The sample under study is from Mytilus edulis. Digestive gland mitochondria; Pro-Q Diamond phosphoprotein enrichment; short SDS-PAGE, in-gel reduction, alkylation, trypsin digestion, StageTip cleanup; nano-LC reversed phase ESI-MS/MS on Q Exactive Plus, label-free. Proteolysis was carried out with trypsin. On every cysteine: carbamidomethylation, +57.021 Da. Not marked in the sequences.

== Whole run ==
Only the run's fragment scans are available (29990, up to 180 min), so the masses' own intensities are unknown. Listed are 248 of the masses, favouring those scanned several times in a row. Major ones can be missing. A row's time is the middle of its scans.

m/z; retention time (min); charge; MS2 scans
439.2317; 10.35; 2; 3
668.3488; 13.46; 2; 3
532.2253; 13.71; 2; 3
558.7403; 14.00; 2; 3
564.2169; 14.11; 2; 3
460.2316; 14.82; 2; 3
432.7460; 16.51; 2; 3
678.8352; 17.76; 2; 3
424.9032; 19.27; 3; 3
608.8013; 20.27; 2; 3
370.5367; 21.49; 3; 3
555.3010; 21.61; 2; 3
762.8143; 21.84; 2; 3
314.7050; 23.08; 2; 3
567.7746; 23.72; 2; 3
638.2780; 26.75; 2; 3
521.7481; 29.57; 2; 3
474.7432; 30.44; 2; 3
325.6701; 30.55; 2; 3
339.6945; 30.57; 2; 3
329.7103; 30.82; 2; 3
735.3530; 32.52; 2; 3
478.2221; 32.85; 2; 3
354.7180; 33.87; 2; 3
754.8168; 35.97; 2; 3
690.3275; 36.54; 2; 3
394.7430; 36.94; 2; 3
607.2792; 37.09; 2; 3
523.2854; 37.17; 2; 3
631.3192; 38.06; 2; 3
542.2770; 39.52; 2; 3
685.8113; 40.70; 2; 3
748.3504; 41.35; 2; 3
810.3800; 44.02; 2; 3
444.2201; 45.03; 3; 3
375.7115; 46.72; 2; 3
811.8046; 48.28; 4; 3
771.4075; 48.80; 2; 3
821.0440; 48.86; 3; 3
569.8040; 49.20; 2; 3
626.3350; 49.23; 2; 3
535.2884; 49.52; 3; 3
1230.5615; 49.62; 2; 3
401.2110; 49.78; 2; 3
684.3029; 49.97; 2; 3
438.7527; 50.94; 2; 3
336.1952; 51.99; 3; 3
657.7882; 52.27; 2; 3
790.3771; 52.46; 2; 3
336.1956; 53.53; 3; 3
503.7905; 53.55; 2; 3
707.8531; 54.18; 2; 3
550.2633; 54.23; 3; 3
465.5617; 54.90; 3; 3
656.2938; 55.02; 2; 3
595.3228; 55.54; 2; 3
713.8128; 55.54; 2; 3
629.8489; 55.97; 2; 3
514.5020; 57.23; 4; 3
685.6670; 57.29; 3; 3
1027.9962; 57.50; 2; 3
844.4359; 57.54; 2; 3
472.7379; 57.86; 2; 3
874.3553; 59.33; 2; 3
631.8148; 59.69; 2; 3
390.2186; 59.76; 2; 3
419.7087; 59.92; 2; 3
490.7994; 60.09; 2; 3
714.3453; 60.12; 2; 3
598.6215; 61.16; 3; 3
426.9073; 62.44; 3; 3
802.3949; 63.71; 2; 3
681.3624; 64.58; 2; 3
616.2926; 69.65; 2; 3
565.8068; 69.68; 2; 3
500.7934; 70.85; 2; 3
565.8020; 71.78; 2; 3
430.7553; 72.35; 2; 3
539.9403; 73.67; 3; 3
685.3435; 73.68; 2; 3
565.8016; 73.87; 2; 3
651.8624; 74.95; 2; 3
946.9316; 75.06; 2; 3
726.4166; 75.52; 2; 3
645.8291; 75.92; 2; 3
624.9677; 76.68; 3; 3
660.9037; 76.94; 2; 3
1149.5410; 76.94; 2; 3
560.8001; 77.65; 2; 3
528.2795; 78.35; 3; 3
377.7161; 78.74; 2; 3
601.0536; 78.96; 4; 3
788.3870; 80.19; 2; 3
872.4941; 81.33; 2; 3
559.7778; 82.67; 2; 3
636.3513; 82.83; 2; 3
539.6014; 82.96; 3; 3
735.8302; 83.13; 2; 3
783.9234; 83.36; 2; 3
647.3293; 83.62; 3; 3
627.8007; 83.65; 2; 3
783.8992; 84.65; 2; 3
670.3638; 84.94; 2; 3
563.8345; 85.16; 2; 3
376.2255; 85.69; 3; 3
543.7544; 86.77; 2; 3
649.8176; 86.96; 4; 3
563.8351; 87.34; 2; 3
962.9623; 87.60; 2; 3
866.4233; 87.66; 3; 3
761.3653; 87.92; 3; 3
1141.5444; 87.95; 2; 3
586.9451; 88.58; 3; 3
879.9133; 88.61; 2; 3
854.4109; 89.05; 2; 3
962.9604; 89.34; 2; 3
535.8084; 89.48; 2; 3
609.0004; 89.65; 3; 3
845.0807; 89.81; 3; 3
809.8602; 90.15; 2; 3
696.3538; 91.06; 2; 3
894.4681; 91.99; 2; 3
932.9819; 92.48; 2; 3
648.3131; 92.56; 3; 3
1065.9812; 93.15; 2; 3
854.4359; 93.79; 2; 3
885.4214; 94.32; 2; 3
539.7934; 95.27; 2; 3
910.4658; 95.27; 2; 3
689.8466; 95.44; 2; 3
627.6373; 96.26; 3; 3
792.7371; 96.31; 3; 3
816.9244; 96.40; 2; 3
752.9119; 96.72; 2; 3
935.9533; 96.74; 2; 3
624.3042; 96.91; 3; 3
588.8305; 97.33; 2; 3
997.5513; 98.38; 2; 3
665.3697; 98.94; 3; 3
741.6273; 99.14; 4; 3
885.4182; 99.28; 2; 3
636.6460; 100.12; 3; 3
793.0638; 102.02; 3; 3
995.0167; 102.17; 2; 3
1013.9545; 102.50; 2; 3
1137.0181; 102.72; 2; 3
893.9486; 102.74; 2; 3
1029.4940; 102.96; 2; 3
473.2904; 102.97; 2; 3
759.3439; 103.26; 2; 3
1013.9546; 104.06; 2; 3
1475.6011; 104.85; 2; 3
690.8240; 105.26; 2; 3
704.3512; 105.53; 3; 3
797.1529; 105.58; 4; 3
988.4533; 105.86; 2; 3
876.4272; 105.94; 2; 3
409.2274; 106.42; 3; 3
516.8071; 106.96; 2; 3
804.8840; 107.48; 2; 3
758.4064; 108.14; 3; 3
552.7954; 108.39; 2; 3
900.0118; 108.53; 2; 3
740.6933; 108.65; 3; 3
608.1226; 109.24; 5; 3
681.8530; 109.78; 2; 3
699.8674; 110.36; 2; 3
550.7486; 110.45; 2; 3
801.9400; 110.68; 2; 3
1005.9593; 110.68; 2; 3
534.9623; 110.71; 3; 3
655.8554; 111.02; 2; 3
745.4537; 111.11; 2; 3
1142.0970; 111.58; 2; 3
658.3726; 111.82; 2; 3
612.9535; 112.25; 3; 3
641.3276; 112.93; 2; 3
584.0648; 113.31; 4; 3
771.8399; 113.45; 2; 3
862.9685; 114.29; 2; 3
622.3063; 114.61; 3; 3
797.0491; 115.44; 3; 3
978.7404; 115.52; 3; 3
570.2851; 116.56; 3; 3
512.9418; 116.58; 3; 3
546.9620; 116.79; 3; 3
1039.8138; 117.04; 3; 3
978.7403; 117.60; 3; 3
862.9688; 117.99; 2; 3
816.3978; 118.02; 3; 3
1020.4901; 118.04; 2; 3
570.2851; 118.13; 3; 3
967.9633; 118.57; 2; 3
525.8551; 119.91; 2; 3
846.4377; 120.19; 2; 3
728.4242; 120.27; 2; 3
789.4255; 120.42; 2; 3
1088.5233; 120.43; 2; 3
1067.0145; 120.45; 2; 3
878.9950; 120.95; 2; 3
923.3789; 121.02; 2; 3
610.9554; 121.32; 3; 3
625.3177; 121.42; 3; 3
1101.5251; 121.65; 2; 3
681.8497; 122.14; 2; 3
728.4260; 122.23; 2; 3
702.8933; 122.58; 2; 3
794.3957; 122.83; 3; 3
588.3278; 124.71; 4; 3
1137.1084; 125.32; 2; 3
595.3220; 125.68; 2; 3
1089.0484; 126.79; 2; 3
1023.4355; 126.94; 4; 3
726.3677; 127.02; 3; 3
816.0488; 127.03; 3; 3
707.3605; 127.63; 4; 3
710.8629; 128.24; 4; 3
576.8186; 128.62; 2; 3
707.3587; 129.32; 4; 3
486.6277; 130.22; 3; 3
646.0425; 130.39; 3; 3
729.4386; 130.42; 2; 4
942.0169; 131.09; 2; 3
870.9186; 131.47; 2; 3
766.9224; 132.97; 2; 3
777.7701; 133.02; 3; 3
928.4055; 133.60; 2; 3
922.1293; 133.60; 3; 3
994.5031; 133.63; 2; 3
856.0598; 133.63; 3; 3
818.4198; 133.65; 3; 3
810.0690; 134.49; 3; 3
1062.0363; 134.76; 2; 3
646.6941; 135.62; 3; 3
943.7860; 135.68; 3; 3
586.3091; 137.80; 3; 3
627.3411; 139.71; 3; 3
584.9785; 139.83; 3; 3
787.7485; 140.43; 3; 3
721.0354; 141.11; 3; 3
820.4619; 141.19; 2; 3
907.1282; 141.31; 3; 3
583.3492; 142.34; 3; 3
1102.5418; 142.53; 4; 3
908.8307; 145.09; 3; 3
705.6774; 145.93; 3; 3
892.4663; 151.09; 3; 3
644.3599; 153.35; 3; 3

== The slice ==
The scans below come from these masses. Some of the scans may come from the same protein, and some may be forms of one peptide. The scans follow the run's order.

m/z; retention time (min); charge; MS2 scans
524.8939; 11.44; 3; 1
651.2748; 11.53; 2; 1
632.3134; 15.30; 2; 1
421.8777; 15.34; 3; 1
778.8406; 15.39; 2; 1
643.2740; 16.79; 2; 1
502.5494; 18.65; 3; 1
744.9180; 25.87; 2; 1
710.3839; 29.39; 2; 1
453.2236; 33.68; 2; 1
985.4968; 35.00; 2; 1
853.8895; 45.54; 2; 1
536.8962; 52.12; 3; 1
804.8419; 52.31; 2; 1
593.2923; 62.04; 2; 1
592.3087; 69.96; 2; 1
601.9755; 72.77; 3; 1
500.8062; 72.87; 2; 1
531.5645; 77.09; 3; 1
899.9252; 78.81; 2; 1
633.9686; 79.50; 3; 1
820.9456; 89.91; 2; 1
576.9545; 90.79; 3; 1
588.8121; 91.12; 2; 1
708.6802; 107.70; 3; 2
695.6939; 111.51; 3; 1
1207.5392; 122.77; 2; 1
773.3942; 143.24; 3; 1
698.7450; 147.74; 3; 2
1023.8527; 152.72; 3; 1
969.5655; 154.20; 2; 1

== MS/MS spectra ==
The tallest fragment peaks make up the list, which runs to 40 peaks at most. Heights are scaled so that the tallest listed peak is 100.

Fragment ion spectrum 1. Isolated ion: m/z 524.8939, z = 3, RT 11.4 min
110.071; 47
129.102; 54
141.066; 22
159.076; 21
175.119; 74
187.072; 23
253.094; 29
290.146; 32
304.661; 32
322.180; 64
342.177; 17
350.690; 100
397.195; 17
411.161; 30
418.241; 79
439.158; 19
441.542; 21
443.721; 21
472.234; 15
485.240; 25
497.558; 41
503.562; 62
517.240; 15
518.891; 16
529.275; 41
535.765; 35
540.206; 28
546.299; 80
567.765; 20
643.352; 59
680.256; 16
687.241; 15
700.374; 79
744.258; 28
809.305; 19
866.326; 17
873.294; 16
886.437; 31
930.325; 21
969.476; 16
Peaks accounted for: 175.119 [y1+ +R], 290.146 [y2+ +D], 418.241 [y3+ +K], 546.299 [y4+ +Q], 643.352 [y5+ +P], 322.180 [y5++], 700.374 [y6+ +G], 350.690 [y6++], 886.437 [y8+ +GE], 443.721 [y8++], 517.240 [y9++ +M[Oxidation]], 567.765 [y10++ +T], 187.072 [b2+ +AD], 439.158 [b4+ +DH], 540.206 [b5+ +T], 687.241 [b6+ +M[Oxidation]], 744.258 [b7+ +G], 930.325 [b9+ +EG], 529.275 [y4-NH3+], 342.177 [y6-NH3++], 969.476 [y9-CH4SO+], 485.240 [y9-CH4SO++], 535.765 [y10-CH4SO++], 809.305 [b8-CH4SO+], 866.326 [b9-CH4SO+], 159.076 [a2+], 411.161 [a4+], 503.562 [parent-CH4SO+++], 518.891 [parent-H2O+++], 253.094 [int(DH)], 110.071 [imm H]
Assignment: ADDHTM[Oxidation]GEGPQKDR
Est. probability: 0.99
Source protein: STXBP1 (MEDL_53419, A0A8S3UIT7)

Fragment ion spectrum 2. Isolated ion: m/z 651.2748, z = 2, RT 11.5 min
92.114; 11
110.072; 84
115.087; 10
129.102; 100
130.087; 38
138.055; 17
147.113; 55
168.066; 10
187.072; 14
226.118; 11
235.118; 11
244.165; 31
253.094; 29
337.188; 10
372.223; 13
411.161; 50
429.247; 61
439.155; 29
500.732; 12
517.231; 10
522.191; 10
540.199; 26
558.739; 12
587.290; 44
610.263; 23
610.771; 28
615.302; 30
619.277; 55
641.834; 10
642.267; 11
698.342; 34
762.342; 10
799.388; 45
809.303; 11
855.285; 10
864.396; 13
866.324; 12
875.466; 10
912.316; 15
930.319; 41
Compared with scan 1, the neutral mass is about 271.12 Da lighter. Shared peaks include that scan's b2+, b4+, b5+ and b9+. Moved by the same mass: that scan's y3+ to 147.113 (y1+ here), y5+ to 372.223 (y3+ here), y6+ to 429.247 (y4+ here), y8+ to 615.302 (y6+ here).
Peaks accounted for: 147.113 [y1+ +K], 372.223 [y3+ +PQ], 429.247 [y4+ +G], 615.302 [y6+ +GE], 762.342 [y7+ +M[Oxidation]], 500.732 [y9++ +HT], 187.072 [b2+ +AD], 439.155 [b4+ +DH], 540.199 [b5+ +T], 930.319 [b9+], 129.102 [y1-H2O+], 130.087 [y1-NH3+], 698.342 [y7-CH4SO+], 799.388 [y8-CH4SO+], 522.191 [b5-H2O+], 809.303 [b8-CH4SO+], 855.285 [b8-H2O+], 866.324 [b9-CH4SO+], 912.316 [b9-H2O+], 411.161 [a4+], 619.277 [parent-CH4SO++], 642.267 [parent-H2O++], 226.118 [int(PQ)], 253.094 [int(DH)], 110.072 [imm H]
Assignment: ADDHTM[Oxidation]GEGPQK
Est. probability: 0.99
Source protein: STXBP1 (MEDL_53419, A0A8S3UIT7)

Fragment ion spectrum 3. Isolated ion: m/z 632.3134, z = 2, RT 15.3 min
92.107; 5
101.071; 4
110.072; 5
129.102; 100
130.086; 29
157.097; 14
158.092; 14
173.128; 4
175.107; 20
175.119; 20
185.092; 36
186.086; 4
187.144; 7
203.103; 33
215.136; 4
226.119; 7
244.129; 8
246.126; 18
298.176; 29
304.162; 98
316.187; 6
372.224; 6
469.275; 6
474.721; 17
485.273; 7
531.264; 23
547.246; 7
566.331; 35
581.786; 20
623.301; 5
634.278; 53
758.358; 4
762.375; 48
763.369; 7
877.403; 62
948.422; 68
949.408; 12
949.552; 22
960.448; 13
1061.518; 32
Peaks accounted for: 175.119 [y1+ +R], 304.162 [y2+ +E], 547.246 [y4+ +QD], 634.278 [y5+ +S], 762.375 [y6+ +K], 877.403 [y7+ +D], 474.721 [y8++ +A], 1061.518 [y9+ +L], 531.264 [y9++], 581.786 [y10++ +T], 203.103 [b2+ +TT], 316.187 [b3+ +L], 960.448 [b9+], 158.092 [y1-NH3+], 185.092 [b2-H2O+], 298.176 [b3-H2O+], 175.107 [a2+], 623.301 [parent-H2O++], 244.129 [int(DK)], 101.071 [imm Q]
Assignment: TTLADKSQDER
Est. probability: 0.99
Source protein: TRAP1 (MEDL_12079, A0A8S3QNR0)

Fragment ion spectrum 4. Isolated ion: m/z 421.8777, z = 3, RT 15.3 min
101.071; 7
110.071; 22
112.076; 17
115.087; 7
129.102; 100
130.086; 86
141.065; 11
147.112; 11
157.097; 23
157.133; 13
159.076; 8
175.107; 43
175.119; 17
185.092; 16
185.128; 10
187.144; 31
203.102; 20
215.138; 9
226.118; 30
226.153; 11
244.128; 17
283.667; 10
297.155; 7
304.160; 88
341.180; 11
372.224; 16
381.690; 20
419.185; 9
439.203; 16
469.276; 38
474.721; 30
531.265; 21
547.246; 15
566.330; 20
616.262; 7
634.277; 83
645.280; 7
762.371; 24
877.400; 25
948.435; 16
The same neutral mass as scan 3, in a different charge state and at about the same time. Shared peaks include that scan's y1+, y2+, y4+, y5+, y6+, y7+, y8++ and y9++.
Peaks accounted for: 175.119 [y1+ +R], 304.160 [y2+ +E], 419.185 [y3+ +D], 547.246 [y4+ +Q], 634.277 [y5+ +S], 762.371 [y6+ +K], 381.690 [y6++], 877.400 [y7+ +D], 439.203 [y7++], 948.435 [y8+ +A], 474.721 [y8++], 531.265 [y9++ +L], 203.102 [b2+ +TT], 616.262 [y5-H2O+], 185.092 [b2-H2O+], 175.107 [a2+], 157.133 [int(LA-CO)], 185.128 [int(LA)], 187.144 [int(TL-CO)], 215.138 [int(TL)], 244.128 [int(DK)], 101.071 [imm Q]
Assignment: TTLADKSQDER
Est. probability: 0.99
Source protein: TRAP1 (MEDL_12079, A0A8S3QNR0)

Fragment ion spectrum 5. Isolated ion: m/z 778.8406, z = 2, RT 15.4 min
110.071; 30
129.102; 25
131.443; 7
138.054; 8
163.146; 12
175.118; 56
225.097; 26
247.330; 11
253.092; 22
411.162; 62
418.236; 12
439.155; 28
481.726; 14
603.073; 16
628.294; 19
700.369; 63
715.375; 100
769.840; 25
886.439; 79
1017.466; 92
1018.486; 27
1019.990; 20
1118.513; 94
Against scan 1, this peptide measures about 15.99 Da lighter. Shared peaks include scan 1's b4+, y1+, y3+, y6+ and y8+.
Peaks accounted for: 175.118 [y1+ +R], 418.236 [y3+ +KD], 700.369 [y6+ +GPQ], 886.439 [y8+ +GE], 1017.466 [y9+ +M], 1118.513 [y10+ +T], 628.294 [y11++ +H], 439.155 [b4+], 411.162 [a4+], 769.840 [parent-H2O++], 225.097 [int(DH-CO)], 253.092 [int(DH)], 110.071 [imm H]
Assignment: ADDHTMGEGPQKDR
Est. probability: 0.99
Source protein: STXBP1 (MEDL_53419, A0A8S3UIT7)

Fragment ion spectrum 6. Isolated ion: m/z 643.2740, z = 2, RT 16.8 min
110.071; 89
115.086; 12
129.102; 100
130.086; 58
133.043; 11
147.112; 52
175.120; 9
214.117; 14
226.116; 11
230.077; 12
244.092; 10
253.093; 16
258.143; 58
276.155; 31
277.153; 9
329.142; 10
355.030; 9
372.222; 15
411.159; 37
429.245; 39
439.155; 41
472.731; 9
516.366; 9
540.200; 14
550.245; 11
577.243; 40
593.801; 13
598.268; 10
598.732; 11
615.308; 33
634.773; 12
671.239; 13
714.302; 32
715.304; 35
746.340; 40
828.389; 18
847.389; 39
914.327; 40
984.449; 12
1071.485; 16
Relative to scan 2, this peptide measures about 16.00 Da lighter. Shared peaks include that scan's b4+, b5+, y1+, y3+, y4+ and y6+. Shifted by that mass: scan 2's b9+ to 914.327, y7+ to 746.340.
Peaks accounted for: 147.112 [y1+ +K], 372.222 [y3+ +PQ], 429.245 [y4+ +G], 615.308 [y6+ +GE], 746.340 [y7+ +M], 847.389 [y8+ +T], 984.449 [y9+ +H], 550.245 [y10++ +D], 439.155 [b4+], 540.200 [b5+ +T], 671.239 [b6+ +M], 914.327 [b9+ +GEG], 129.102 [y1-H2O+], 130.086 [y1-NH3+], 258.143 [y2-NH3+], 598.268 [y6-NH3+], 411.159 [a4+], 634.773 [parent-NH3++], 226.116 [int(PQ)], 244.092 [int(GEG)], 253.093 [int(DH)], 110.071 [imm H]
Assignment: ADDHTMGEGPQK
Est. probability: 0.90
Source protein: STXBP1 (MEDL_53419, A0A8S3UIT7)

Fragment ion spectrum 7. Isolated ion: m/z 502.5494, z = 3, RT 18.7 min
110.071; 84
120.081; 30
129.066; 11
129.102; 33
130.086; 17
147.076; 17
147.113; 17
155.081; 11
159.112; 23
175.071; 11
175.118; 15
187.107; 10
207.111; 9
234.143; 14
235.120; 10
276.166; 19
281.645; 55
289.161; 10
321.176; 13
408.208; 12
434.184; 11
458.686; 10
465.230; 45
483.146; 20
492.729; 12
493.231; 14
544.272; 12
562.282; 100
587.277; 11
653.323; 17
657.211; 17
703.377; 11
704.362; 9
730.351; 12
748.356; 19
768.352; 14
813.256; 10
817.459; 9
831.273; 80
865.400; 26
Peaks accounted for: 147.113 [y1+ +K], 234.143 [y2+ +S], 321.176 [y3+ +S], 408.208 [y4+ +S], 465.230 [y5+ +G], 562.282 [y6+ +P], 281.645 [y6++], 175.071 [b2+ +SS], 831.273 [b8+], 129.102 [y1-H2O+], 130.086 [y1-NH3+], 544.272 [y6-H2O+], 813.256 [b8-H2O+], 147.076 [a2+], 155.081 [int(PG)], 483.146 [int(HDDD)], 110.071 [imm H]
Assignment: SSSSHDDDLPGSSSK
Est. probability: 0.99
Source protein: COP9 signalosome complex subunit 3 (MEDL_18929, A0A8S3R702)

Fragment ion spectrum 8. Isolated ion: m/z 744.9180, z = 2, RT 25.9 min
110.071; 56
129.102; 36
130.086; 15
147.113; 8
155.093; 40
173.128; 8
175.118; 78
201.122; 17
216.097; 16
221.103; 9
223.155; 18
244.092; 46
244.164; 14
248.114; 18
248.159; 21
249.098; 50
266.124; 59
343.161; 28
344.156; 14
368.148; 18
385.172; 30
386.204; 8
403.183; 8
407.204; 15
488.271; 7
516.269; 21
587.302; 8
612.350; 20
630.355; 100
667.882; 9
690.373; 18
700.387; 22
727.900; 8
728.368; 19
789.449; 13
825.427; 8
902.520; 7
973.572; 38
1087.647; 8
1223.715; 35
Peaks accounted for: 147.113 [y1+ +K], 248.159 [y2+ +T], 690.373 [y6+], 789.449 [y7+ +V], 902.520 [y8+ +I], 973.572 [y9+ +A], 1223.715 [y11+ +HI], 612.350 [y11++], 266.124 [b2+ +HQ], 403.183 [b3+ +H], 516.269 [b4+ +I], 587.302 [b5+ +A], 700.387 [b6+ +I], 129.102 [y1-H2O+], 130.086 [y1-NH3+], 667.882 [y12-NH3++], 248.114 [b2-H2O+], 249.098 [b2-NH3+], 385.172 [b3-H2O+], 488.271 [a4+], 173.128 [int(VT-CO)], 201.122 [int(VT)], 216.097 [int(SQ)], 344.156 [int(SQQ)], 110.071 [imm H]
Assignment: HQHIAIVSQQVTK
Est. probability: 0.99
Source protein: STXBP1 (MEDL_53419, A0A8S3UIT7)

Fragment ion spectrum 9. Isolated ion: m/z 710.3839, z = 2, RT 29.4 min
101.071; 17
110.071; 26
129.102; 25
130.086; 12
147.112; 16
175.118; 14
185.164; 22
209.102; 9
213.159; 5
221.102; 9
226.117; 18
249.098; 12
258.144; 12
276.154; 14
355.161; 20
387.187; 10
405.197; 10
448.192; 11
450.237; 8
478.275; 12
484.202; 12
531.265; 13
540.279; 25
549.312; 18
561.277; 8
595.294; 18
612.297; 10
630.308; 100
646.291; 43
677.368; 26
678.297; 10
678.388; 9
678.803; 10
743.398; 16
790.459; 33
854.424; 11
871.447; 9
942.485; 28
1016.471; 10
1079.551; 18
Peaks accounted for: 147.112 [y1+ +K], 276.154 [y2+ +E], 405.197 [y3+ +E], 630.308 [y5+ +PQ], 743.398 [y6+ +I], 871.447 [y7+ +Q], 942.485 [y8+ +A], 1079.551 [y9+ +H], 540.279 [y9++], 213.159 [b2+ +LV], 478.275 [b4+ +QH], 549.312 [b5+ +A], 677.368 [b6+ +Q], 790.459 [b7+ +I], 129.102 [y1-H2O+], 130.086 [y1-NH3+], 258.144 [y2-H2O+], 387.187 [y3-H2O+], 612.297 [y5-H2O+], 854.424 [y7-NH3+], 531.265 [y9-H2O++], 595.294 [y10-H2O++], 185.164 [a2+], 209.102 [int(HA)], 226.117 [int(PQ)], 355.161 [int(PQE)], 484.202 [int(PQEE)], 101.071 [imm Q], 110.071 [imm H]
Assignment: LVQHAQIPQEEK
Est. probability: 0.99
Source protein: STXBP1 (MEDL_53419, A0A8S3UIT7)

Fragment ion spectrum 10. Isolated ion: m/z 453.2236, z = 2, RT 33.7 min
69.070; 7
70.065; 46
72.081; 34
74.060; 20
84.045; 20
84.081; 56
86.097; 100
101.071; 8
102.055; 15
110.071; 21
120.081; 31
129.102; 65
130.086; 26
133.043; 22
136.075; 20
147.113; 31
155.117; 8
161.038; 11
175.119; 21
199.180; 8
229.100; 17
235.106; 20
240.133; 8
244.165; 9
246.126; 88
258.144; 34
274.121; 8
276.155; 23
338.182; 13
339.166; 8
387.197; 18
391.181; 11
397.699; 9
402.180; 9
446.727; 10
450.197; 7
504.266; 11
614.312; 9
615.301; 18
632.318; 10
Peaks accounted for: 147.113 [y1+ +K], 276.155 [y2+ +E], 391.181 [y3+ +D], 504.266 [y4+ +L], 632.318 [y5+ +Q], 274.121 [b2+ +CI], 402.180 [b3+ +Q], 129.102 [y1-H2O+], 130.086 [y1-NH3+], 258.144 [y2-H2O+], 614.312 [y5-H2O+], 615.301 [y5-NH3+], 133.043 [a1+], 246.126 [a2+], 84.045 [imm E-H2O], 84.081 [imm K-NH3], 86.097 [imm L/I], 101.071 [imm Q], 102.055 [imm E]
Assignment: CIQLDEK
Est. probability: 0.99
Source protein: COP9 signalosome complex subunit 3 (MEDL_18929, A0A8S3R702)

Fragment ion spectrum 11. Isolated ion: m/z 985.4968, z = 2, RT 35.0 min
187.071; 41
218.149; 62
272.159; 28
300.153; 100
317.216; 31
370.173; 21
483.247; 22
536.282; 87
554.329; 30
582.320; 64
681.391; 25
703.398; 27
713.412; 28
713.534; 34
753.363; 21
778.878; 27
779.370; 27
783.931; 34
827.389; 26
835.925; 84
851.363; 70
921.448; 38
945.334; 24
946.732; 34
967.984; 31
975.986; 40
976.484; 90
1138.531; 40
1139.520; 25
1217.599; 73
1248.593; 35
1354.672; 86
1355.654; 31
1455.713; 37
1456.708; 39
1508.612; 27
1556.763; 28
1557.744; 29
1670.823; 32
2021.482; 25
Peaks accounted for: 218.149 [y2+ +AK], 317.216 [y3+ +V], 703.398 [y6+ +KEE], 1217.599 [y10+], 1354.672 [y11+ +H], 1455.713 [y12+ +T], 1556.763 [y13+ +T], 778.878 [y13++], 187.071 [b2+ +EG], 300.153 [b3+ +I], 1138.531 [b10+], 1248.593 [b11-H2O+], 753.363 [b13-H2O++], 272.159 [a3+], 975.986 [parent-H2O++], 976.484 [parent-NH3++], 1456.708 [y12+ 13C]
Assignment: EGIITTHEQEQKEEVAK isolated at M+1
Est. probability: 0.95
Source protein: TRAP1 (MEDL_12079, A0A8S3QNR0)

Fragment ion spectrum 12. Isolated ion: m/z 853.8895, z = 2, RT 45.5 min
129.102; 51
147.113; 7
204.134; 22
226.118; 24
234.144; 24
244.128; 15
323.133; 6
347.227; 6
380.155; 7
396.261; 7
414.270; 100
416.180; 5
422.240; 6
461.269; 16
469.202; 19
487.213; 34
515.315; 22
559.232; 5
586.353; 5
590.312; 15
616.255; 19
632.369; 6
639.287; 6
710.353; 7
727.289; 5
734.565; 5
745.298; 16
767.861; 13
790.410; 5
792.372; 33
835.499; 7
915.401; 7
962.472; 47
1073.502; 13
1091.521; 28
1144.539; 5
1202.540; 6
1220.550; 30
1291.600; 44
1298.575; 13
Peaks accounted for: 147.113 [y1+ +K], 234.144 [y2+ +S], 347.227 [y3+ +L], 461.269 [y4+ +N], 590.312 [y5+ +E], 792.372 [y7+ +SD], 962.472 [y9+ +GI], 1091.521 [y10+ +E], 1220.550 [y11+ +E], 1291.600 [y12+ +A], 710.353 [y13++ +K], 767.861 [y14++ +D], 416.180 [b4+], 487.213 [b5+ +A], 616.255 [b6+ +E], 745.298 [b7+ +E], 915.401 [b9+ +GI], 559.232 [b11++ +SD], 129.102 [y1-H2O+], 1073.502 [y10-H2O+], 1202.540 [y11-H2O+], 469.202 [b5-H2O+], 727.289 [b7-H2O+], 244.128 [int(DK)]
Assignment: GDDKAEEGISDENLSK
Est. probability: 0.99
Source protein: STXBP1 (MEDL_53419, A0A8S3UIT7)

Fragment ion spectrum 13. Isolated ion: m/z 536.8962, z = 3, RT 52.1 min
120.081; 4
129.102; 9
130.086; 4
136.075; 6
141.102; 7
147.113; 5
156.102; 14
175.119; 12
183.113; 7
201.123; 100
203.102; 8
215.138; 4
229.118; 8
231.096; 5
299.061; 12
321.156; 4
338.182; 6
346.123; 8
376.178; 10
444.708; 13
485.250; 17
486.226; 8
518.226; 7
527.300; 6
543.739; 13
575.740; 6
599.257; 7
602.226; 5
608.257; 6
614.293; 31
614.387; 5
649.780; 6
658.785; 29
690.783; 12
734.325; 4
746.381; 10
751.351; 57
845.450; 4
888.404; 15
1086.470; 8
Peaks accounted for: 175.119 [y1+ +R], 338.182 [y2+ +Y], 485.250 [y3+ +F], 614.293 [y4+ +E], 751.351 [y5+ +H], 376.178 [y5++], 888.404 [y6+ +H], 444.708 [y6++], 518.226 [y7++ +M[Oxidation]], 575.740 [y8++ +D], 690.783 [y10++ +TE], 229.118 [b2+ +DI], 321.156 [y2-NH3+], 734.325 [y5-NH3+], 486.226 [y7-CH4SO++], 1086.470 [y8-CH4SO+], 543.739 [y8-CH4SO++], 658.785 [y10-CH4SO++], 201.123 [a2+], 203.102 [int(TE-CO)], 215.138 [int(IT)], 231.096 [int(TE)], 346.123 [int(TED)], 120.081 [imm F], 136.075 [imm Y]
Assignment: DITEDM[Oxidation]HHEFYR
Est. probability: 0.99
Source protein: TRAP1 (MEDL_12079, A0A8S3QNR0)

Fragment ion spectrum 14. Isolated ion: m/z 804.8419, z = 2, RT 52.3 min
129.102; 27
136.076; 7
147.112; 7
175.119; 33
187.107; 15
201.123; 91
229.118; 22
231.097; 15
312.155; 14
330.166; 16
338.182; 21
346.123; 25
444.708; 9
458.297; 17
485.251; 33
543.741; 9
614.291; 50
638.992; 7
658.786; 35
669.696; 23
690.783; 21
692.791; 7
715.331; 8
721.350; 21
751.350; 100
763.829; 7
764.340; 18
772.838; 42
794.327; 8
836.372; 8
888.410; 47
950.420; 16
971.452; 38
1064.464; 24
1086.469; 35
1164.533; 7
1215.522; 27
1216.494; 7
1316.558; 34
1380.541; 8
The same neutral mass as scan 13, in a different charge state and at about the same time. Shared peaks include scan 13's y1+, y2+, y3+, y4+, y5+, y6+, y6++ and y10++.
Peaks accounted for: 175.119 [y1+ +R], 338.182 [y2+ +Y], 485.251 [y3+ +F], 614.291 [y4+ +E], 751.350 [y5+ +H], 888.410 [y6+ +H], 444.708 [y6++], 690.783 [y10++], 229.118 [b2+ +DI], 330.166 [b3+ +T], 971.452 [y7-CH4SO+], 1086.469 [y8-CH4SO+], 1215.522 [y9-CH4SO+], 1316.558 [y10-CH4SO+], 658.786 [y10-CH4SO++], 312.155 [b3-H2O+], 794.327 [b7-CH4SO+], 201.123 [a2+], 772.838 [parent-CH4SO++], 231.097 [int(TE)], 346.123 [int(TED)], 136.076 [imm Y]
Assignment: DITEDM[Oxidation]HHEFYR
Est. probability: 0.99
Source protein: TRAP1 (MEDL_12079, A0A8S3QNR0)

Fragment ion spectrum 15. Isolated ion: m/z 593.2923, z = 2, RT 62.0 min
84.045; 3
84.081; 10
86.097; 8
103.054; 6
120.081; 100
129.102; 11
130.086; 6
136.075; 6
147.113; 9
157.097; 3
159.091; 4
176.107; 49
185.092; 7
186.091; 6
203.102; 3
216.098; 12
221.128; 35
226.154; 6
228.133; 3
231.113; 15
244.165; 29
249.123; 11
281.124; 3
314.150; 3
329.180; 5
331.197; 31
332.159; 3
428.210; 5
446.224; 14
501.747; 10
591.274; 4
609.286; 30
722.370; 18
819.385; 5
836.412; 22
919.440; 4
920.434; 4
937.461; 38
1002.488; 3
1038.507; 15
Peaks accounted for: 147.113 [y1+ +K], 244.165 [y2+ +P], 331.197 [y3+ +S], 446.224 [y4+ +D], 609.286 [y5+ +Y], 722.370 [y6+ +L], 836.412 [y7+ +N], 937.461 [y8+ +T], 1038.507 [y9+ +T], 249.123 [b2+ +FT], 129.102 [y1-H2O+], 130.086 [y1-NH3+], 226.154 [y2-H2O+], 428.210 [y4-H2O+], 591.274 [y5-H2O+], 819.385 [y7-NH3+], 920.434 [y8-NH3+], 231.113 [b2-H2O+], 332.159 [b3-H2O+], 221.128 [a2+], 157.097 [int(SP-CO)], 185.092 [int(SP)], 203.102 [int(TT)], 216.098 [int(TN)], 228.133 [int(NL)], 329.180 [int(TNL)], 84.081 [imm K-NH3], 86.097 [imm L/I], 120.081 [imm F], 136.075 [imm Y]
Assignment: FTTNLYDSPK
Est. probability: 0.99
Source protein: TRAP1 (MEDL_12079, A0A8S3QNR0)

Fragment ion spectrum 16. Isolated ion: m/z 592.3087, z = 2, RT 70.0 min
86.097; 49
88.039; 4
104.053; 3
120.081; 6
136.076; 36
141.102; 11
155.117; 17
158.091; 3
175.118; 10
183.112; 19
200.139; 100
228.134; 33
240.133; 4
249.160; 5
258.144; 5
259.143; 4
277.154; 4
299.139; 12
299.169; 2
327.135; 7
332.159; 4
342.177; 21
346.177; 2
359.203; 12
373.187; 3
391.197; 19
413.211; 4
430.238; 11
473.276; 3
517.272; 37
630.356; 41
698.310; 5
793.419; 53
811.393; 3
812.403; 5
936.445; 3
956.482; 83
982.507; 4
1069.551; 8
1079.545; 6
Peaks accounted for: 175.118 [y1+ +R], 359.203 [y3+ +PS], 430.238 [y4+ +A], 517.272 [y5+ +S], 259.143 [y5++], 630.356 [y6+ +L], 793.419 [y7+ +Y], 956.482 [y8+ +Y], 228.134 [b2+ +NI], 391.197 [b3+ +Y], 158.091 [y1-NH3+], 342.177 [y3-NH3+], 413.211 [y4-NH3+], 373.187 [b3-H2O+], 200.139 [a2+], 249.160 [int(IY-CO)], 277.154 [int(IY)], 299.139 [int(YY-CO)], 327.135 [int(YY)], 86.097 [imm L/I], 136.076 [imm Y]
Assignment: NIYYLSAPSR
Est. probability: 0.99
Source protein: TRAP1 (MEDL_12079, A0A8S3QNR0)

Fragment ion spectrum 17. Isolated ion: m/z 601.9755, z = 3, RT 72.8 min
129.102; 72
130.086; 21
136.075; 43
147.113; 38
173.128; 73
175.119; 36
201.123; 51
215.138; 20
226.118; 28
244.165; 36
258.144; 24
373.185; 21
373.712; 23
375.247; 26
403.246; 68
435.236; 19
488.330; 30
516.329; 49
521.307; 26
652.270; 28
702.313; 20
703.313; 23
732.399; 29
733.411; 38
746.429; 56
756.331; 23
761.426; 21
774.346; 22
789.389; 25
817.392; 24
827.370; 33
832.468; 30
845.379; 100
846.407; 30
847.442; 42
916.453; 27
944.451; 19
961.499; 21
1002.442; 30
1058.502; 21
Peaks accounted for: 147.113 [y1+ +K], 521.307 [y4+ +FVQ], 746.429 [y6+ +PQ], 373.712 [y6++], 774.346 [b6+], 845.379 [b7+ +A], 944.451 [b8+ +V], 1058.502 [b9+ +N], 129.102 [y1-H2O+], 130.086 [y1-NH3+], 258.144 [y2-NH3+], 756.331 [b6-H2O+], 827.370 [b7-H2O+], 817.392 [a7+], 916.453 [a8+], 373.185 [int(PQF)]
Assignment: EMDREIAVNPQFVQK
Est. probability: 0.90
Source protein: COP9 signalosome complex subunit 3 (MEDL_18929, A0A8S3R702)

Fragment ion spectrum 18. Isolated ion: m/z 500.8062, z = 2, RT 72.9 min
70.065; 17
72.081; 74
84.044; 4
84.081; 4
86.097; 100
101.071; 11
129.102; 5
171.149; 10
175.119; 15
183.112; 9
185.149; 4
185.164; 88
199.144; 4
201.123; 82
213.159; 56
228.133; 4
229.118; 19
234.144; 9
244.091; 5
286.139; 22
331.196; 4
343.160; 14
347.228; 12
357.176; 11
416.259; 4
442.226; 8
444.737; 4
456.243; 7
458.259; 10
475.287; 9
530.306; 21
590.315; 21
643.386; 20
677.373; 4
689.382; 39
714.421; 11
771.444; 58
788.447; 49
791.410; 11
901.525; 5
Peaks accounted for: 234.144 [y2+ +SK], 347.228 [y3+ +L], 475.287 [y4+ +Q], 590.315 [y5+ +D], 689.382 [y6+ +V], 788.447 [y7+ +V], 901.525 [y8+ +L], 213.159 [b2+ +VL], 129.102 [y1-H2O+], 458.259 [y4-NH3+], 185.164 [a2+], 171.149 [int(VV-CO)], 183.112 [int(LS-H2O)], 199.144 [int(VV)], 201.123 [int(LS)], 244.091 [int(DQ)], 343.160 [int(VDQ)], 357.176 [int(DQL)], 442.226 [int(VVDQ)], 456.243 [int(VDQL)], 72.081 [imm V], 84.044 [imm Q-NH3], 84.081 [imm K-NH3], 86.097 [imm L/I], 101.071 [imm Q]
Assignment: VLVVDQLSK
Est. probability: 0.99
Source protein: STXBP1 (MEDL_53419, A0A8S3UIT7)

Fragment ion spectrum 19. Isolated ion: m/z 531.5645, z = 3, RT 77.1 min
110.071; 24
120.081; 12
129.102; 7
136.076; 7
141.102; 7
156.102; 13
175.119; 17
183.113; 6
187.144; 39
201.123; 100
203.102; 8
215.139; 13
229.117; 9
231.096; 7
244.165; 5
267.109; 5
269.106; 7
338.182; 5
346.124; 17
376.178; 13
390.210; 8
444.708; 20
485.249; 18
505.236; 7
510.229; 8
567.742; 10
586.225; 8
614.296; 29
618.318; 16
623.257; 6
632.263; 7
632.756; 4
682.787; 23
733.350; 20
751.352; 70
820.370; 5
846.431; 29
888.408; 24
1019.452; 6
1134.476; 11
Against scan 13, this peptide measures about 16.00 Da lighter. The peaks in common include scan 13's y1+, y2+, y3+, y4+, y5+, y5++, y6+ and y6++. Shifted by that mass, divided by the ion's charge: scan 13's y7++ to 510.229, y8++ to 567.742, y10++ to 682.787.
Peaks accounted for: 175.119 [y1+ +R], 338.182 [y2+ +Y], 485.249 [y3+ +F], 614.296 [y4+ +E], 751.352 [y5+ +H], 376.178 [y5++], 888.408 [y6+ +H], 444.708 [y6++], 1019.452 [y7+ +M], 510.229 [y7++], 1134.476 [y8+ +D], 567.742 [y8++], 632.263 [y9++ +E], 682.787 [y10++ +T], 229.117 [b2+ +DI], 623.257 [y9-H2O++], 201.123 [a2+], 187.144 [int(IT-CO)], 203.102 [int(TE-CO)], 215.139 [int(IT)], 231.096 [int(TE)], 267.109 [int(HE)], 269.106 [int(MH)], 346.124 [int(TED)], 110.071 [imm H], 120.081 [imm F], 136.076 [imm Y]
Assignment: DITEDMHHEFYR
Est. probability: 0.99
Source protein: TRAP1 (MEDL_12079, A0A8S3QNR0)

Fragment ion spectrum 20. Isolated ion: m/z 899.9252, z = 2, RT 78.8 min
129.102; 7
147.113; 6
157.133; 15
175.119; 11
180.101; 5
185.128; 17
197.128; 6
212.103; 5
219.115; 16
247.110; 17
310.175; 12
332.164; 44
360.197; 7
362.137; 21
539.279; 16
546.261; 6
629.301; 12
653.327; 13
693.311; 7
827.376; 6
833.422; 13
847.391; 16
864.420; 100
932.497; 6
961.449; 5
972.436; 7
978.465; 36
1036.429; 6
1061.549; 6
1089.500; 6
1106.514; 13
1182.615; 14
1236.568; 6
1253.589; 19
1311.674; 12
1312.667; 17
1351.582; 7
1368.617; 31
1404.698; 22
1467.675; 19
Peaks accounted for: 147.113 [y1+ +K], 310.175 [y2+ +Y], 539.279 [y4+ +TQ], 653.327 [y5+ +N], 864.420 [y7+ +PN], 978.465 [y8+ +N], 1106.514 [y9+ +Q], 1253.589 [y10+ +F], 1368.617 [y11+ +D], 1467.675 [y12+ +V], 185.128 [b2+ +AL], 332.164 [b3+ +M[Oxidation]], 546.261 [b5+ +VD], 129.102 [y1-H2O+], 847.391 [y7-NH3+], 961.449 [y8-NH3+], 1089.500 [y9-NH3+], 1236.568 [y10-NH3+], 1351.582 [y11-NH3+], 157.133 [a2+], 212.103 [int(NP)], 219.115 [int(M[Oxidation]V-CO)], 247.110 [int(M[Oxidation]V)], 360.197 [int(LM[Oxidation]V)], 362.137 [int(M[Oxidation]VD)]
Assignment: ALM[Oxidation]VDFQNPNNTQYK
Est. probability: 0.99
Source protein: STXBP1 (MEDL_53419, A0A8S3UIT7)

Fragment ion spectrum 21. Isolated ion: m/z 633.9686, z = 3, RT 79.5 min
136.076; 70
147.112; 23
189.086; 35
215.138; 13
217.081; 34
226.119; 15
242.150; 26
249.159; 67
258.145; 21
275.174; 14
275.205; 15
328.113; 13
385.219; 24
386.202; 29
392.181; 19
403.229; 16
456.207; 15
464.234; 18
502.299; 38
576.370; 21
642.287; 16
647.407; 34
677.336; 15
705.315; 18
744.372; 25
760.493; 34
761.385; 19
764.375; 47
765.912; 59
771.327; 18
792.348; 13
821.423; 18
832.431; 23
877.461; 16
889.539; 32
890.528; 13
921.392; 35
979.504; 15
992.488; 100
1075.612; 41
Peaks accounted for: 147.112 [y1+ +K], 275.174 [y2+ +Q], 403.229 [y3+ +Q], 502.299 [y4+ +V], 761.385 [y6+ +QM], 832.431 [y7+ +A], 979.504 [y8+ +F], 217.081 [b2+ +SE], 792.348 [b7+], 921.392 [b8+ +E], 258.145 [y2-NH3+], 385.219 [y3-H2O+], 386.202 [y3-NH3+], 744.372 [y6-NH3+], 189.086 [a2+]
Assignment: SEFDKNAEFAQMVQQK
Est. probability: 0.99
Source protein: STXBP1 (MEDL_53419, A0A8S3UIT7)
Another precursor seems to contribute: AGLEPDDKWELASTLKK (3+, m/z 634.34): 242.150 [b3+], 275.205 [y2+], 576.370 [y5+], 647.407 [y6+], 760.493 [y7+], 889.539 [y8+], 1075.612 [y9+]

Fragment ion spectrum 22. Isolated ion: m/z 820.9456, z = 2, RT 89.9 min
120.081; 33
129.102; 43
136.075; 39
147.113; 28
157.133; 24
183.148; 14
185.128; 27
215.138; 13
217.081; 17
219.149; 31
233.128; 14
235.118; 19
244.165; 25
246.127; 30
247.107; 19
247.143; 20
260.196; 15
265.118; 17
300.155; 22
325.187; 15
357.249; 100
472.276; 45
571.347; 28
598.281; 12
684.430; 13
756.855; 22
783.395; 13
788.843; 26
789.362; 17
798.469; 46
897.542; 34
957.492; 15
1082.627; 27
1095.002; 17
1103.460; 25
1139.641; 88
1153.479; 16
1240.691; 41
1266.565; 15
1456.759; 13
Peaks accounted for: 147.113 [y1+ +K], 260.196 [y2+ +L], 357.249 [y3+ +P], 472.276 [y4+ +D], 571.347 [y5+ +V], 684.430 [y6+ +I], 798.469 [y7+ +N], 897.542 [y8+ +V], 1082.627 [y10+ +GQ], 1139.641 [y11+ +G], 1240.691 [y12+ +T], 1456.759 [y14+ +DT], 185.128 [b2+ +LA], 300.155 [b3+ +D], 129.102 [y1-H2O+], 598.281 [b7-H2O+], 157.133 [a2+], 217.081 [int(DT)]
Assignment: LADTTGGQVNIVDPLK
Est. probability: 0.99
Source protein: VWFA domain-containing protein (MEDL_12135, A0A8S3QKY7)

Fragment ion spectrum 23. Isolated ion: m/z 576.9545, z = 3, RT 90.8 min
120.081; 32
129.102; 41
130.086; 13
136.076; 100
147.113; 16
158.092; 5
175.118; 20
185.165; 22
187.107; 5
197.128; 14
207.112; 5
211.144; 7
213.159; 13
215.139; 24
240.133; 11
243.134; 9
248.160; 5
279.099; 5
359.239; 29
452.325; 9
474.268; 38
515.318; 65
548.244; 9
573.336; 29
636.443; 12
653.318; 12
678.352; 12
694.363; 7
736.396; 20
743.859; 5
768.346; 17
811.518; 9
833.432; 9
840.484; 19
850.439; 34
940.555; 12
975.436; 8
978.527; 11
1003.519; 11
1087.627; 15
Peaks accounted for: 175.118 [y1+ +R], 359.239 [y3+ +AL], 474.268 [y4+ +D], 573.336 [y5+ +V], 736.396 [y6+ +Y], 850.439 [y7+ +N], 978.527 [y8+ +K], 743.859 [y12++], 243.134 [b2+ +EL], 158.092 [y1-NH3+], 653.318 [y11-H2O++], 975.436 [b8-H2O+], 215.139 [a2+], 279.099 [int(YD)], 136.076 [imm Y]
Assignment: ELYDTEKNYVDALR
Est. probability: 0.99
Source protein: VAV (MEDL_67046, A0A8S3VDH0)

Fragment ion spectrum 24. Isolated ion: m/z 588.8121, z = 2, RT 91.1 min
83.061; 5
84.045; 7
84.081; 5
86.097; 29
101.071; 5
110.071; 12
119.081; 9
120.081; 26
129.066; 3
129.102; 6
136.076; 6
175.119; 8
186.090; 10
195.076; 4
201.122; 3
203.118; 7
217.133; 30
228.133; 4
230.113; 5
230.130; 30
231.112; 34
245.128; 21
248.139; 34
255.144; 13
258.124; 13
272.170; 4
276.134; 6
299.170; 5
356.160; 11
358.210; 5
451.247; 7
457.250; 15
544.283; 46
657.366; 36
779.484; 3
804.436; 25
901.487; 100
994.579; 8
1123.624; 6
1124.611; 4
Peaks accounted for: 175.119 [y1+ +R], 272.170 [y2+ +P], 457.250 [y5+ +GGA], 544.283 [y6+ +S], 657.366 [y7+ +L], 804.436 [y8+ +F], 901.487 [y9+ +P], 451.247 [y9++], 276.134 [b2+ +QF], 255.144 [y2-NH3+], 258.124 [b2-H2O+], 356.160 [b3-NH3+], 101.071 [a1+], 248.139 [a2+], 129.066 [int(GA)], 201.122 [int(LS)], 217.133 [int(FP-CO)], 245.128 [int(FP)], 358.210 [int(PFL)], 84.045 [imm Q-NH3], 86.097 [imm L/I], 120.081 [imm F]
Assignment: QFPFLSGGAPR
Est. probability: 0.99
Source protein: STXBP1 (MEDL_53419, A0A8S3UIT7)

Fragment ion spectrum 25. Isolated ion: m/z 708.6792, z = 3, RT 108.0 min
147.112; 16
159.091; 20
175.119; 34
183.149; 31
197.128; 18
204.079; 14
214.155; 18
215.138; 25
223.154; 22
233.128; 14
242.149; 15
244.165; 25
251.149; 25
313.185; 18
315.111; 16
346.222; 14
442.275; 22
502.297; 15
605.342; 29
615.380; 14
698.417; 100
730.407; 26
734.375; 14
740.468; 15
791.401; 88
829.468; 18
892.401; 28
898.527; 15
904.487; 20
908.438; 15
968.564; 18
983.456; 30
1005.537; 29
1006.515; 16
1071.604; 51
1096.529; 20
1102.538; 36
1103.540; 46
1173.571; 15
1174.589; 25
Peaks accounted for: 175.119 [y1+ +R], 442.275 [y4+ +PAV], 605.342 [y5+ +Y], 734.375 [y6+ +E], 791.401 [y7+ +G], 904.487 [y8+ +L], 1005.537 [y9+ +T], 204.079 [a2+], 313.185 [int(QIA)]
Assignment: CAEQIATLCATLGEYPAVR isolated at M+1
Est. probability: 0.85
Source protein: STXBP1 (MEDL_53419, A0A8S3UIT7)

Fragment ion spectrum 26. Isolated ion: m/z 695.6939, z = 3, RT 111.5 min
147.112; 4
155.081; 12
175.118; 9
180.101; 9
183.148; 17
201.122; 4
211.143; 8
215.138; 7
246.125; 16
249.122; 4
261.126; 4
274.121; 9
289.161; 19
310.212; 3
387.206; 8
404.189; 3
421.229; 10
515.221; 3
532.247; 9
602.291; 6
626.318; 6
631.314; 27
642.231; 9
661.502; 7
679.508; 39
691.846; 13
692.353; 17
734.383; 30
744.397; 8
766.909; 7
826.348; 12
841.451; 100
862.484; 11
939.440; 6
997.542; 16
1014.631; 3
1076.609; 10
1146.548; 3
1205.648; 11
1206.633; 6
Peaks accounted for: 175.118 [y1+ +R], 289.161 [y3+ +GG], 404.189 [y4+ +D], 532.247 [y5+ +Q], 631.314 [y6+ +V], 744.397 [y7+ +I], 841.451 [y8+ +P], 421.229 [y8++], 997.542 [y10+ +GV], 274.121 [b2+ +CI], 387.206 [b3+ +I], 602.291 [b5+ +TN], 515.221 [y5-NH3+], 246.125 [a2+], 183.148 [int(PI-CO)], 211.143 [int(PI)], 215.138 [int(IT)], 310.212 [int(VPI)]
Assignment: CIITNMQNLGVPIVQDGGR
Est. probability: 0.99
Source protein: STXBP1 (MEDL_53419, A0A8S3UIT7)

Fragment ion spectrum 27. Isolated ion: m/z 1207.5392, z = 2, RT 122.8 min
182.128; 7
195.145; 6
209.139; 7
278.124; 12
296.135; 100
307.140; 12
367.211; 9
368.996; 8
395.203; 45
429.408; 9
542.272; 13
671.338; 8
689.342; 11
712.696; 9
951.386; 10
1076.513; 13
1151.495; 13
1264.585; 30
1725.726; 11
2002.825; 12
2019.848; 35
Peaks accounted for: 307.140 [y2+ +CK], 1264.585 [y10+], 1725.726 [y14+], 2019.848 [y16+ +FF], 296.135 [b3+ +SAH], 395.203 [b4+ +V], 542.272 [b5+ +F], 689.342 [b6+ +F], 2002.825 [y16-NH3+], 278.124 [b3-H2O+], 671.338 [b6-H2O+], 367.211 [a4+]
Assignment: SAHVFFTEACPDELFNELCK
Est. probability: 0.90
Source protein: STXBP1 (MEDL_53419, A0A8S3UIT7)

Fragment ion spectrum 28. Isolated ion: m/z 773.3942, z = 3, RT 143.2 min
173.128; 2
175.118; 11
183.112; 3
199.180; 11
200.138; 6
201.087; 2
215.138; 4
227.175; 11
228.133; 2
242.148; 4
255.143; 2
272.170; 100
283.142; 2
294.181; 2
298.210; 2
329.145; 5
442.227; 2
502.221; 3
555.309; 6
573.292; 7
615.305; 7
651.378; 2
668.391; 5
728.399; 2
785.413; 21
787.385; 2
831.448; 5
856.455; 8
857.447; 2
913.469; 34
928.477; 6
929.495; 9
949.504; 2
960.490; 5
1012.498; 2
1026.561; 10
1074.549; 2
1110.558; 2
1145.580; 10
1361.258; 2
Peaks accounted for: 175.118 [y1+ +R], 272.170 [y2+ +P], 502.221 [y4+ +DD], 615.305 [y5+ +L], 728.399 [y6+ +L], 785.413 [y7+ +G], 856.455 [y8+ +A], 913.469 [y9+ +G], 1026.561 [y10+ +I], 227.175 [b2+ +LL], 298.210 [b3+ +A], 555.309 [b5+ +EQ], 668.391 [b6+ +L], 831.448 [b7+ +Y], 960.490 [b8+ +E], 1074.549 [b9+ +N], 1145.580 [b10+ +A], 255.143 [y2-NH3+], 651.378 [b6-NH3+], 199.180 [a2+], 201.087 [int(AE)], 242.148 [int(QL)], 329.145 [int(AEQ)], 442.227 [int(LAEQ)]
Assignment: LLAEQLYENAM[Oxidation]IGAGLLDDPR
Est. probability: 0.99
Source protein: TRAP1 (MEDL_12079, A0A8S3QNR0)

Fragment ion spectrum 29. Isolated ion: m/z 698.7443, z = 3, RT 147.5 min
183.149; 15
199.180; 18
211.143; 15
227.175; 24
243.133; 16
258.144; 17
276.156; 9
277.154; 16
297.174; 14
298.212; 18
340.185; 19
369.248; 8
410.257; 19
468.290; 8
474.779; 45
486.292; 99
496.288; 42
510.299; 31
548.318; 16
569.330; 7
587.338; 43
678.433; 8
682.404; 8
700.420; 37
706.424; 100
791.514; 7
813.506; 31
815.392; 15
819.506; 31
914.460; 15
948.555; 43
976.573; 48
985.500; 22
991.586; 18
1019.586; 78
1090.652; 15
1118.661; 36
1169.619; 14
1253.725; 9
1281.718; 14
Peaks accounted for: 276.156 [y2+ +EK], 486.292 [y4+ +PI], 587.338 [y5+ +T], 700.420 [y6+ +L], 813.506 [y7+ +L], 976.573 [y8+ +Y], 496.288 [b4+], 297.174 [b5++ +P], 706.424 [b6+ +L], 819.506 [b7+ +L], 410.257 [b7++], 948.555 [b8+ +E], 474.779 [b8++], 1019.586 [b9+ +A], 510.299 [b9++], 1118.661 [b10+ +V], 1281.718 [b11+ +Y], 258.144 [y2-H2O+], 569.330 [y5-H2O+], 682.404 [y6-H2O+], 468.290 [a4+], 678.433 [a6+], 791.514 [a7+], 991.586 [a9+], 1253.725 [a11+], 183.149 [int(PL-CO)], 199.180 [int(LL-CO)], 211.143 [int(PL)], 227.175 [int(LL)], 243.133 [int(LE)], 277.154 [int(YL)], 340.185 [int(EPL)]
Assignment: REPLPLLEAVYLLTPIEK
Est. probability: 0.99
Source protein: STXBP1 (MEDL_53419, A0A8S3UIT7)

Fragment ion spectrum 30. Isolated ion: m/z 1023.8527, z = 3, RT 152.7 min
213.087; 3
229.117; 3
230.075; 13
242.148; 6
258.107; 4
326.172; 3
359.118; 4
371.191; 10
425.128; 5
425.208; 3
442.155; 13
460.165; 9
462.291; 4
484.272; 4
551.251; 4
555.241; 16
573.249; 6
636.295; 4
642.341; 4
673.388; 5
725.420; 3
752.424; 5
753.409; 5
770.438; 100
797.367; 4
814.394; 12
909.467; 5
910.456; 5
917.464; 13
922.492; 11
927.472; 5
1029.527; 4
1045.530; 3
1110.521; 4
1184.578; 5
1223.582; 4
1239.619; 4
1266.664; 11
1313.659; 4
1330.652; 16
Peaks accounted for: 462.291 [y4+], 673.388 [y6+ +PN], 770.438 [y7+ +P], 917.464 [y8+ +M[Oxidation]], 1045.530 [y9+ +Q], 1330.652 [y12+ +GDL], 230.075 [b2+ +DN], 359.118 [b3+ +E], 460.165 [b4+ +T], 573.249 [b5+ +L], 814.394 [b7+ +QL], 927.472 [b8+ +I], 1184.578 [b10+ +QE], 752.424 [y7-H2O+], 753.409 [y7-NH3+], 1266.664 [y12-CH4SO+], 442.155 [b4-H2O+], 555.241 [b5-H2O+], 797.367 [b7-NH3+], 909.467 [b8-H2O+], 910.456 [b8-NH3+], 229.117 [int(DL)], 242.148 [int(LQ)], 258.107 [int(QE)], 371.191 [int(IQE)], 484.272 [int(LIQE)]
Assignment: DNETLQLIQEIQNSIGDLQM[Oxidation]PPNTTLK
Est. probability: 0.99
Source protein: VAV (MEDL_67046, A0A8S3VDH0)

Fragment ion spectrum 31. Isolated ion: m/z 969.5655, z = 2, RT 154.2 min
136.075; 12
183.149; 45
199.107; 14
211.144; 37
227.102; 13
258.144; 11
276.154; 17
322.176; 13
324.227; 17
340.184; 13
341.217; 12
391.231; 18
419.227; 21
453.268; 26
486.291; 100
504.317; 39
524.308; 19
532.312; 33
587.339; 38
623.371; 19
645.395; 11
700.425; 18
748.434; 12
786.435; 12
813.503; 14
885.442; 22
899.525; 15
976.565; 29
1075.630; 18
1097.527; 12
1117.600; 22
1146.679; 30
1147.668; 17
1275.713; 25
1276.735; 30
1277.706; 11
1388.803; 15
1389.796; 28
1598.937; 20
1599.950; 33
Against scan 29, this peptide measures about 156.09 Da lighter. Recurring here: scan 29's y2+, y4+, y5+, y6+, y7+ and y8+. Moved by the same mass: that scan's b4+ to 340.184 (b3+ here).
Peaks accounted for: 276.154 [y2+ +EK], 486.291 [y4+ +PI], 587.339 [y5+ +T], 700.425 [y6+ +L], 813.503 [y7+ +L], 976.565 [y8+ +Y], 1075.630 [y9+ +V], 1146.679 [y10+ +A], 1275.713 [y11+ +E], 1388.803 [y12+ +L], 1598.937 [y14+ +PL], 227.102 [b2+ +EP], 340.184 [b3+ +L], 258.144 [y2-H2O+], 322.176 [b3-H2O+], 419.227 [b4-H2O+], 532.312 [b5-H2O+], 645.395 [b6-H2O+], 199.107 [a2+], 183.149 [int(PL-CO)], 211.144 [int(PL)], 324.227 [int(LPL)], 453.268 [int(PLLE)], 524.308 [int(PLLEA)], 623.371 [int(PLLEAV)], 136.075 [imm Y], 1599.950 [y14+ 13C]
Assignment: EPLPLLEAVYLLTPIEK
Est. probability: 0.99
Source protein: STXBP1 (MEDL_53419, A0A8S3UIT7)

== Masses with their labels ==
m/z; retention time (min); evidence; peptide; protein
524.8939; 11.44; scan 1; ADDHTM[Oxidation]GEGPQKDR; STXBP1 (A0A8S3UIT7)
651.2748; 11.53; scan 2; ADDHTM[Oxidation]GEGPQK; STXBP1 (A0A8S3UIT7)
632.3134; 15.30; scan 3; TTLADKSQDER; TRAP1 (A0A8S3QNR0)
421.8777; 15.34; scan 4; TTLADKSQDER; TRAP1 (A0A8S3QNR0)
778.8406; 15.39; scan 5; ADDHTMGEGPQKDR; STXBP1 (A0A8S3UIT7)
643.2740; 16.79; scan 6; ADDHTMGEGPQK; STXBP1 (A0A8S3UIT7)
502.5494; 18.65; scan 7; SSSSHDDDLPGSSSK; COP9 signalosome complex subunit 3 (A0A8S3R702)
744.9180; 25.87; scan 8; HQHIAIVSQQVTK; STXBP1 (A0A8S3UIT7)
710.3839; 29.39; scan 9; LVQHAQIPQEEK; STXBP1 (A0A8S3UIT7)
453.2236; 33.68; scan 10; CIQLDEK; COP9 signalosome complex subunit 3 (A0A8S3R702)
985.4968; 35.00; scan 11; EGIITTHEQEQKEEVAK isolated at M+1; TRAP1 (A0A8S3QNR0)
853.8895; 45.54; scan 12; GDDKAEEGISDENLSK; STXBP1 (A0A8S3UIT7)
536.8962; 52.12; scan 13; DITEDM[Oxidation]HHEFYR; TRAP1 (A0A8S3QNR0)
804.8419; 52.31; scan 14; DITEDM[Oxidation]HHEFYR; TRAP1 (A0A8S3QNR0)
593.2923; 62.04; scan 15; FTTNLYDSPK; TRAP1 (A0A8S3QNR0)
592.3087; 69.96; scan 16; NIYYLSAPSR; TRAP1 (A0A8S3QNR0)
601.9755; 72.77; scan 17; EMDREIAVNPQFVQK; COP9 signalosome complex subunit 3 (A0A8S3R702)
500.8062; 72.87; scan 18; VLVVDQLSK; STXBP1 (A0A8S3UIT7)
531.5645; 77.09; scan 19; DITEDMHHEFYR; TRAP1 (A0A8S3QNR0)
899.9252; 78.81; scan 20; ALM[Oxidation]VDFQNPNNTQYK; STXBP1 (A0A8S3UIT7)
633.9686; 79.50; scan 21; SEFDKNAEFAQMVQQK; STXBP1 (A0A8S3UIT7)
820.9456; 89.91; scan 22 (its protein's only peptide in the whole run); LADTTGGQVNIVDPLK; VWFA domain-containing protein (A0A8S3QKY7) (rests on one peptide)
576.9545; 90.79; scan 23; ELYDTEKNYVDALR; VAV (A0A8S3VDH0)
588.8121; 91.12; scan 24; QFPFLSGGAPR; STXBP1 (A0A8S3UIT7)
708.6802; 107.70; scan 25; CAEQIATLCATLGEYPAVR isolated at M+1; STXBP1 (A0A8S3UIT7)
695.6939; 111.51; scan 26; CIITNMQNLGVPIVQDGGR; STXBP1 (A0A8S3UIT7)
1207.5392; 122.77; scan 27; SAHVFFTEACPDELFNELCK; STXBP1 (A0A8S3UIT7)
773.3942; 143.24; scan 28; LLAEQLYENAM[Oxidation]IGAGLLDDPR; TRAP1 (A0A8S3QNR0)
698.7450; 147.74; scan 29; REPLPLLEAVYLLTPIEK; STXBP1 (A0A8S3UIT7)
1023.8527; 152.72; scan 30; DNETLQLIQEIQNSIGDLQM[Oxidation]PPNTTLK; VAV (A0A8S3VDH0)
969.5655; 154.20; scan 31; EPLPLLEAVYLLTPIEK; STXBP1 (A0A8S3UIT7)

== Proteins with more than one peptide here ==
- Scans 1, 2, 5, 6, 8, 9, 12, 18, 20, 21, 24, 25, 26, 27, 29 and 31: 14 peptides of STXBP1 (MEDL_53419, A0A8S3UIT7). These scans cover residues 27-35, 62-79, 83-117, 169-187, 190-205, 211-224, 290-302, 413-459 and 504-514 of its 596 residues.
- Scans 3, 4, 11, 13, 14, 15, 16, 19 and 28: 6 peptides of TRAP1 (MEDL_12079, A0A8S3QNR0). These scans cover residues 326-347, 470-486, 516-525, 642-652 and 696-716 of its 733 residues.
- Scans 7, 10 and 17: 3 peptides of COP9 signalosome complex subunit 3 (MEDL_18929, A0A8S3R702). These scans cover residues 619-625 and 628-657 of its 661 residues.
- Scans 23 and 30: 2 peptides of VAV (MEDL_67046, A0A8S3VDH0). These scans cover residues 214-227 and 389-415 of its 897 residues.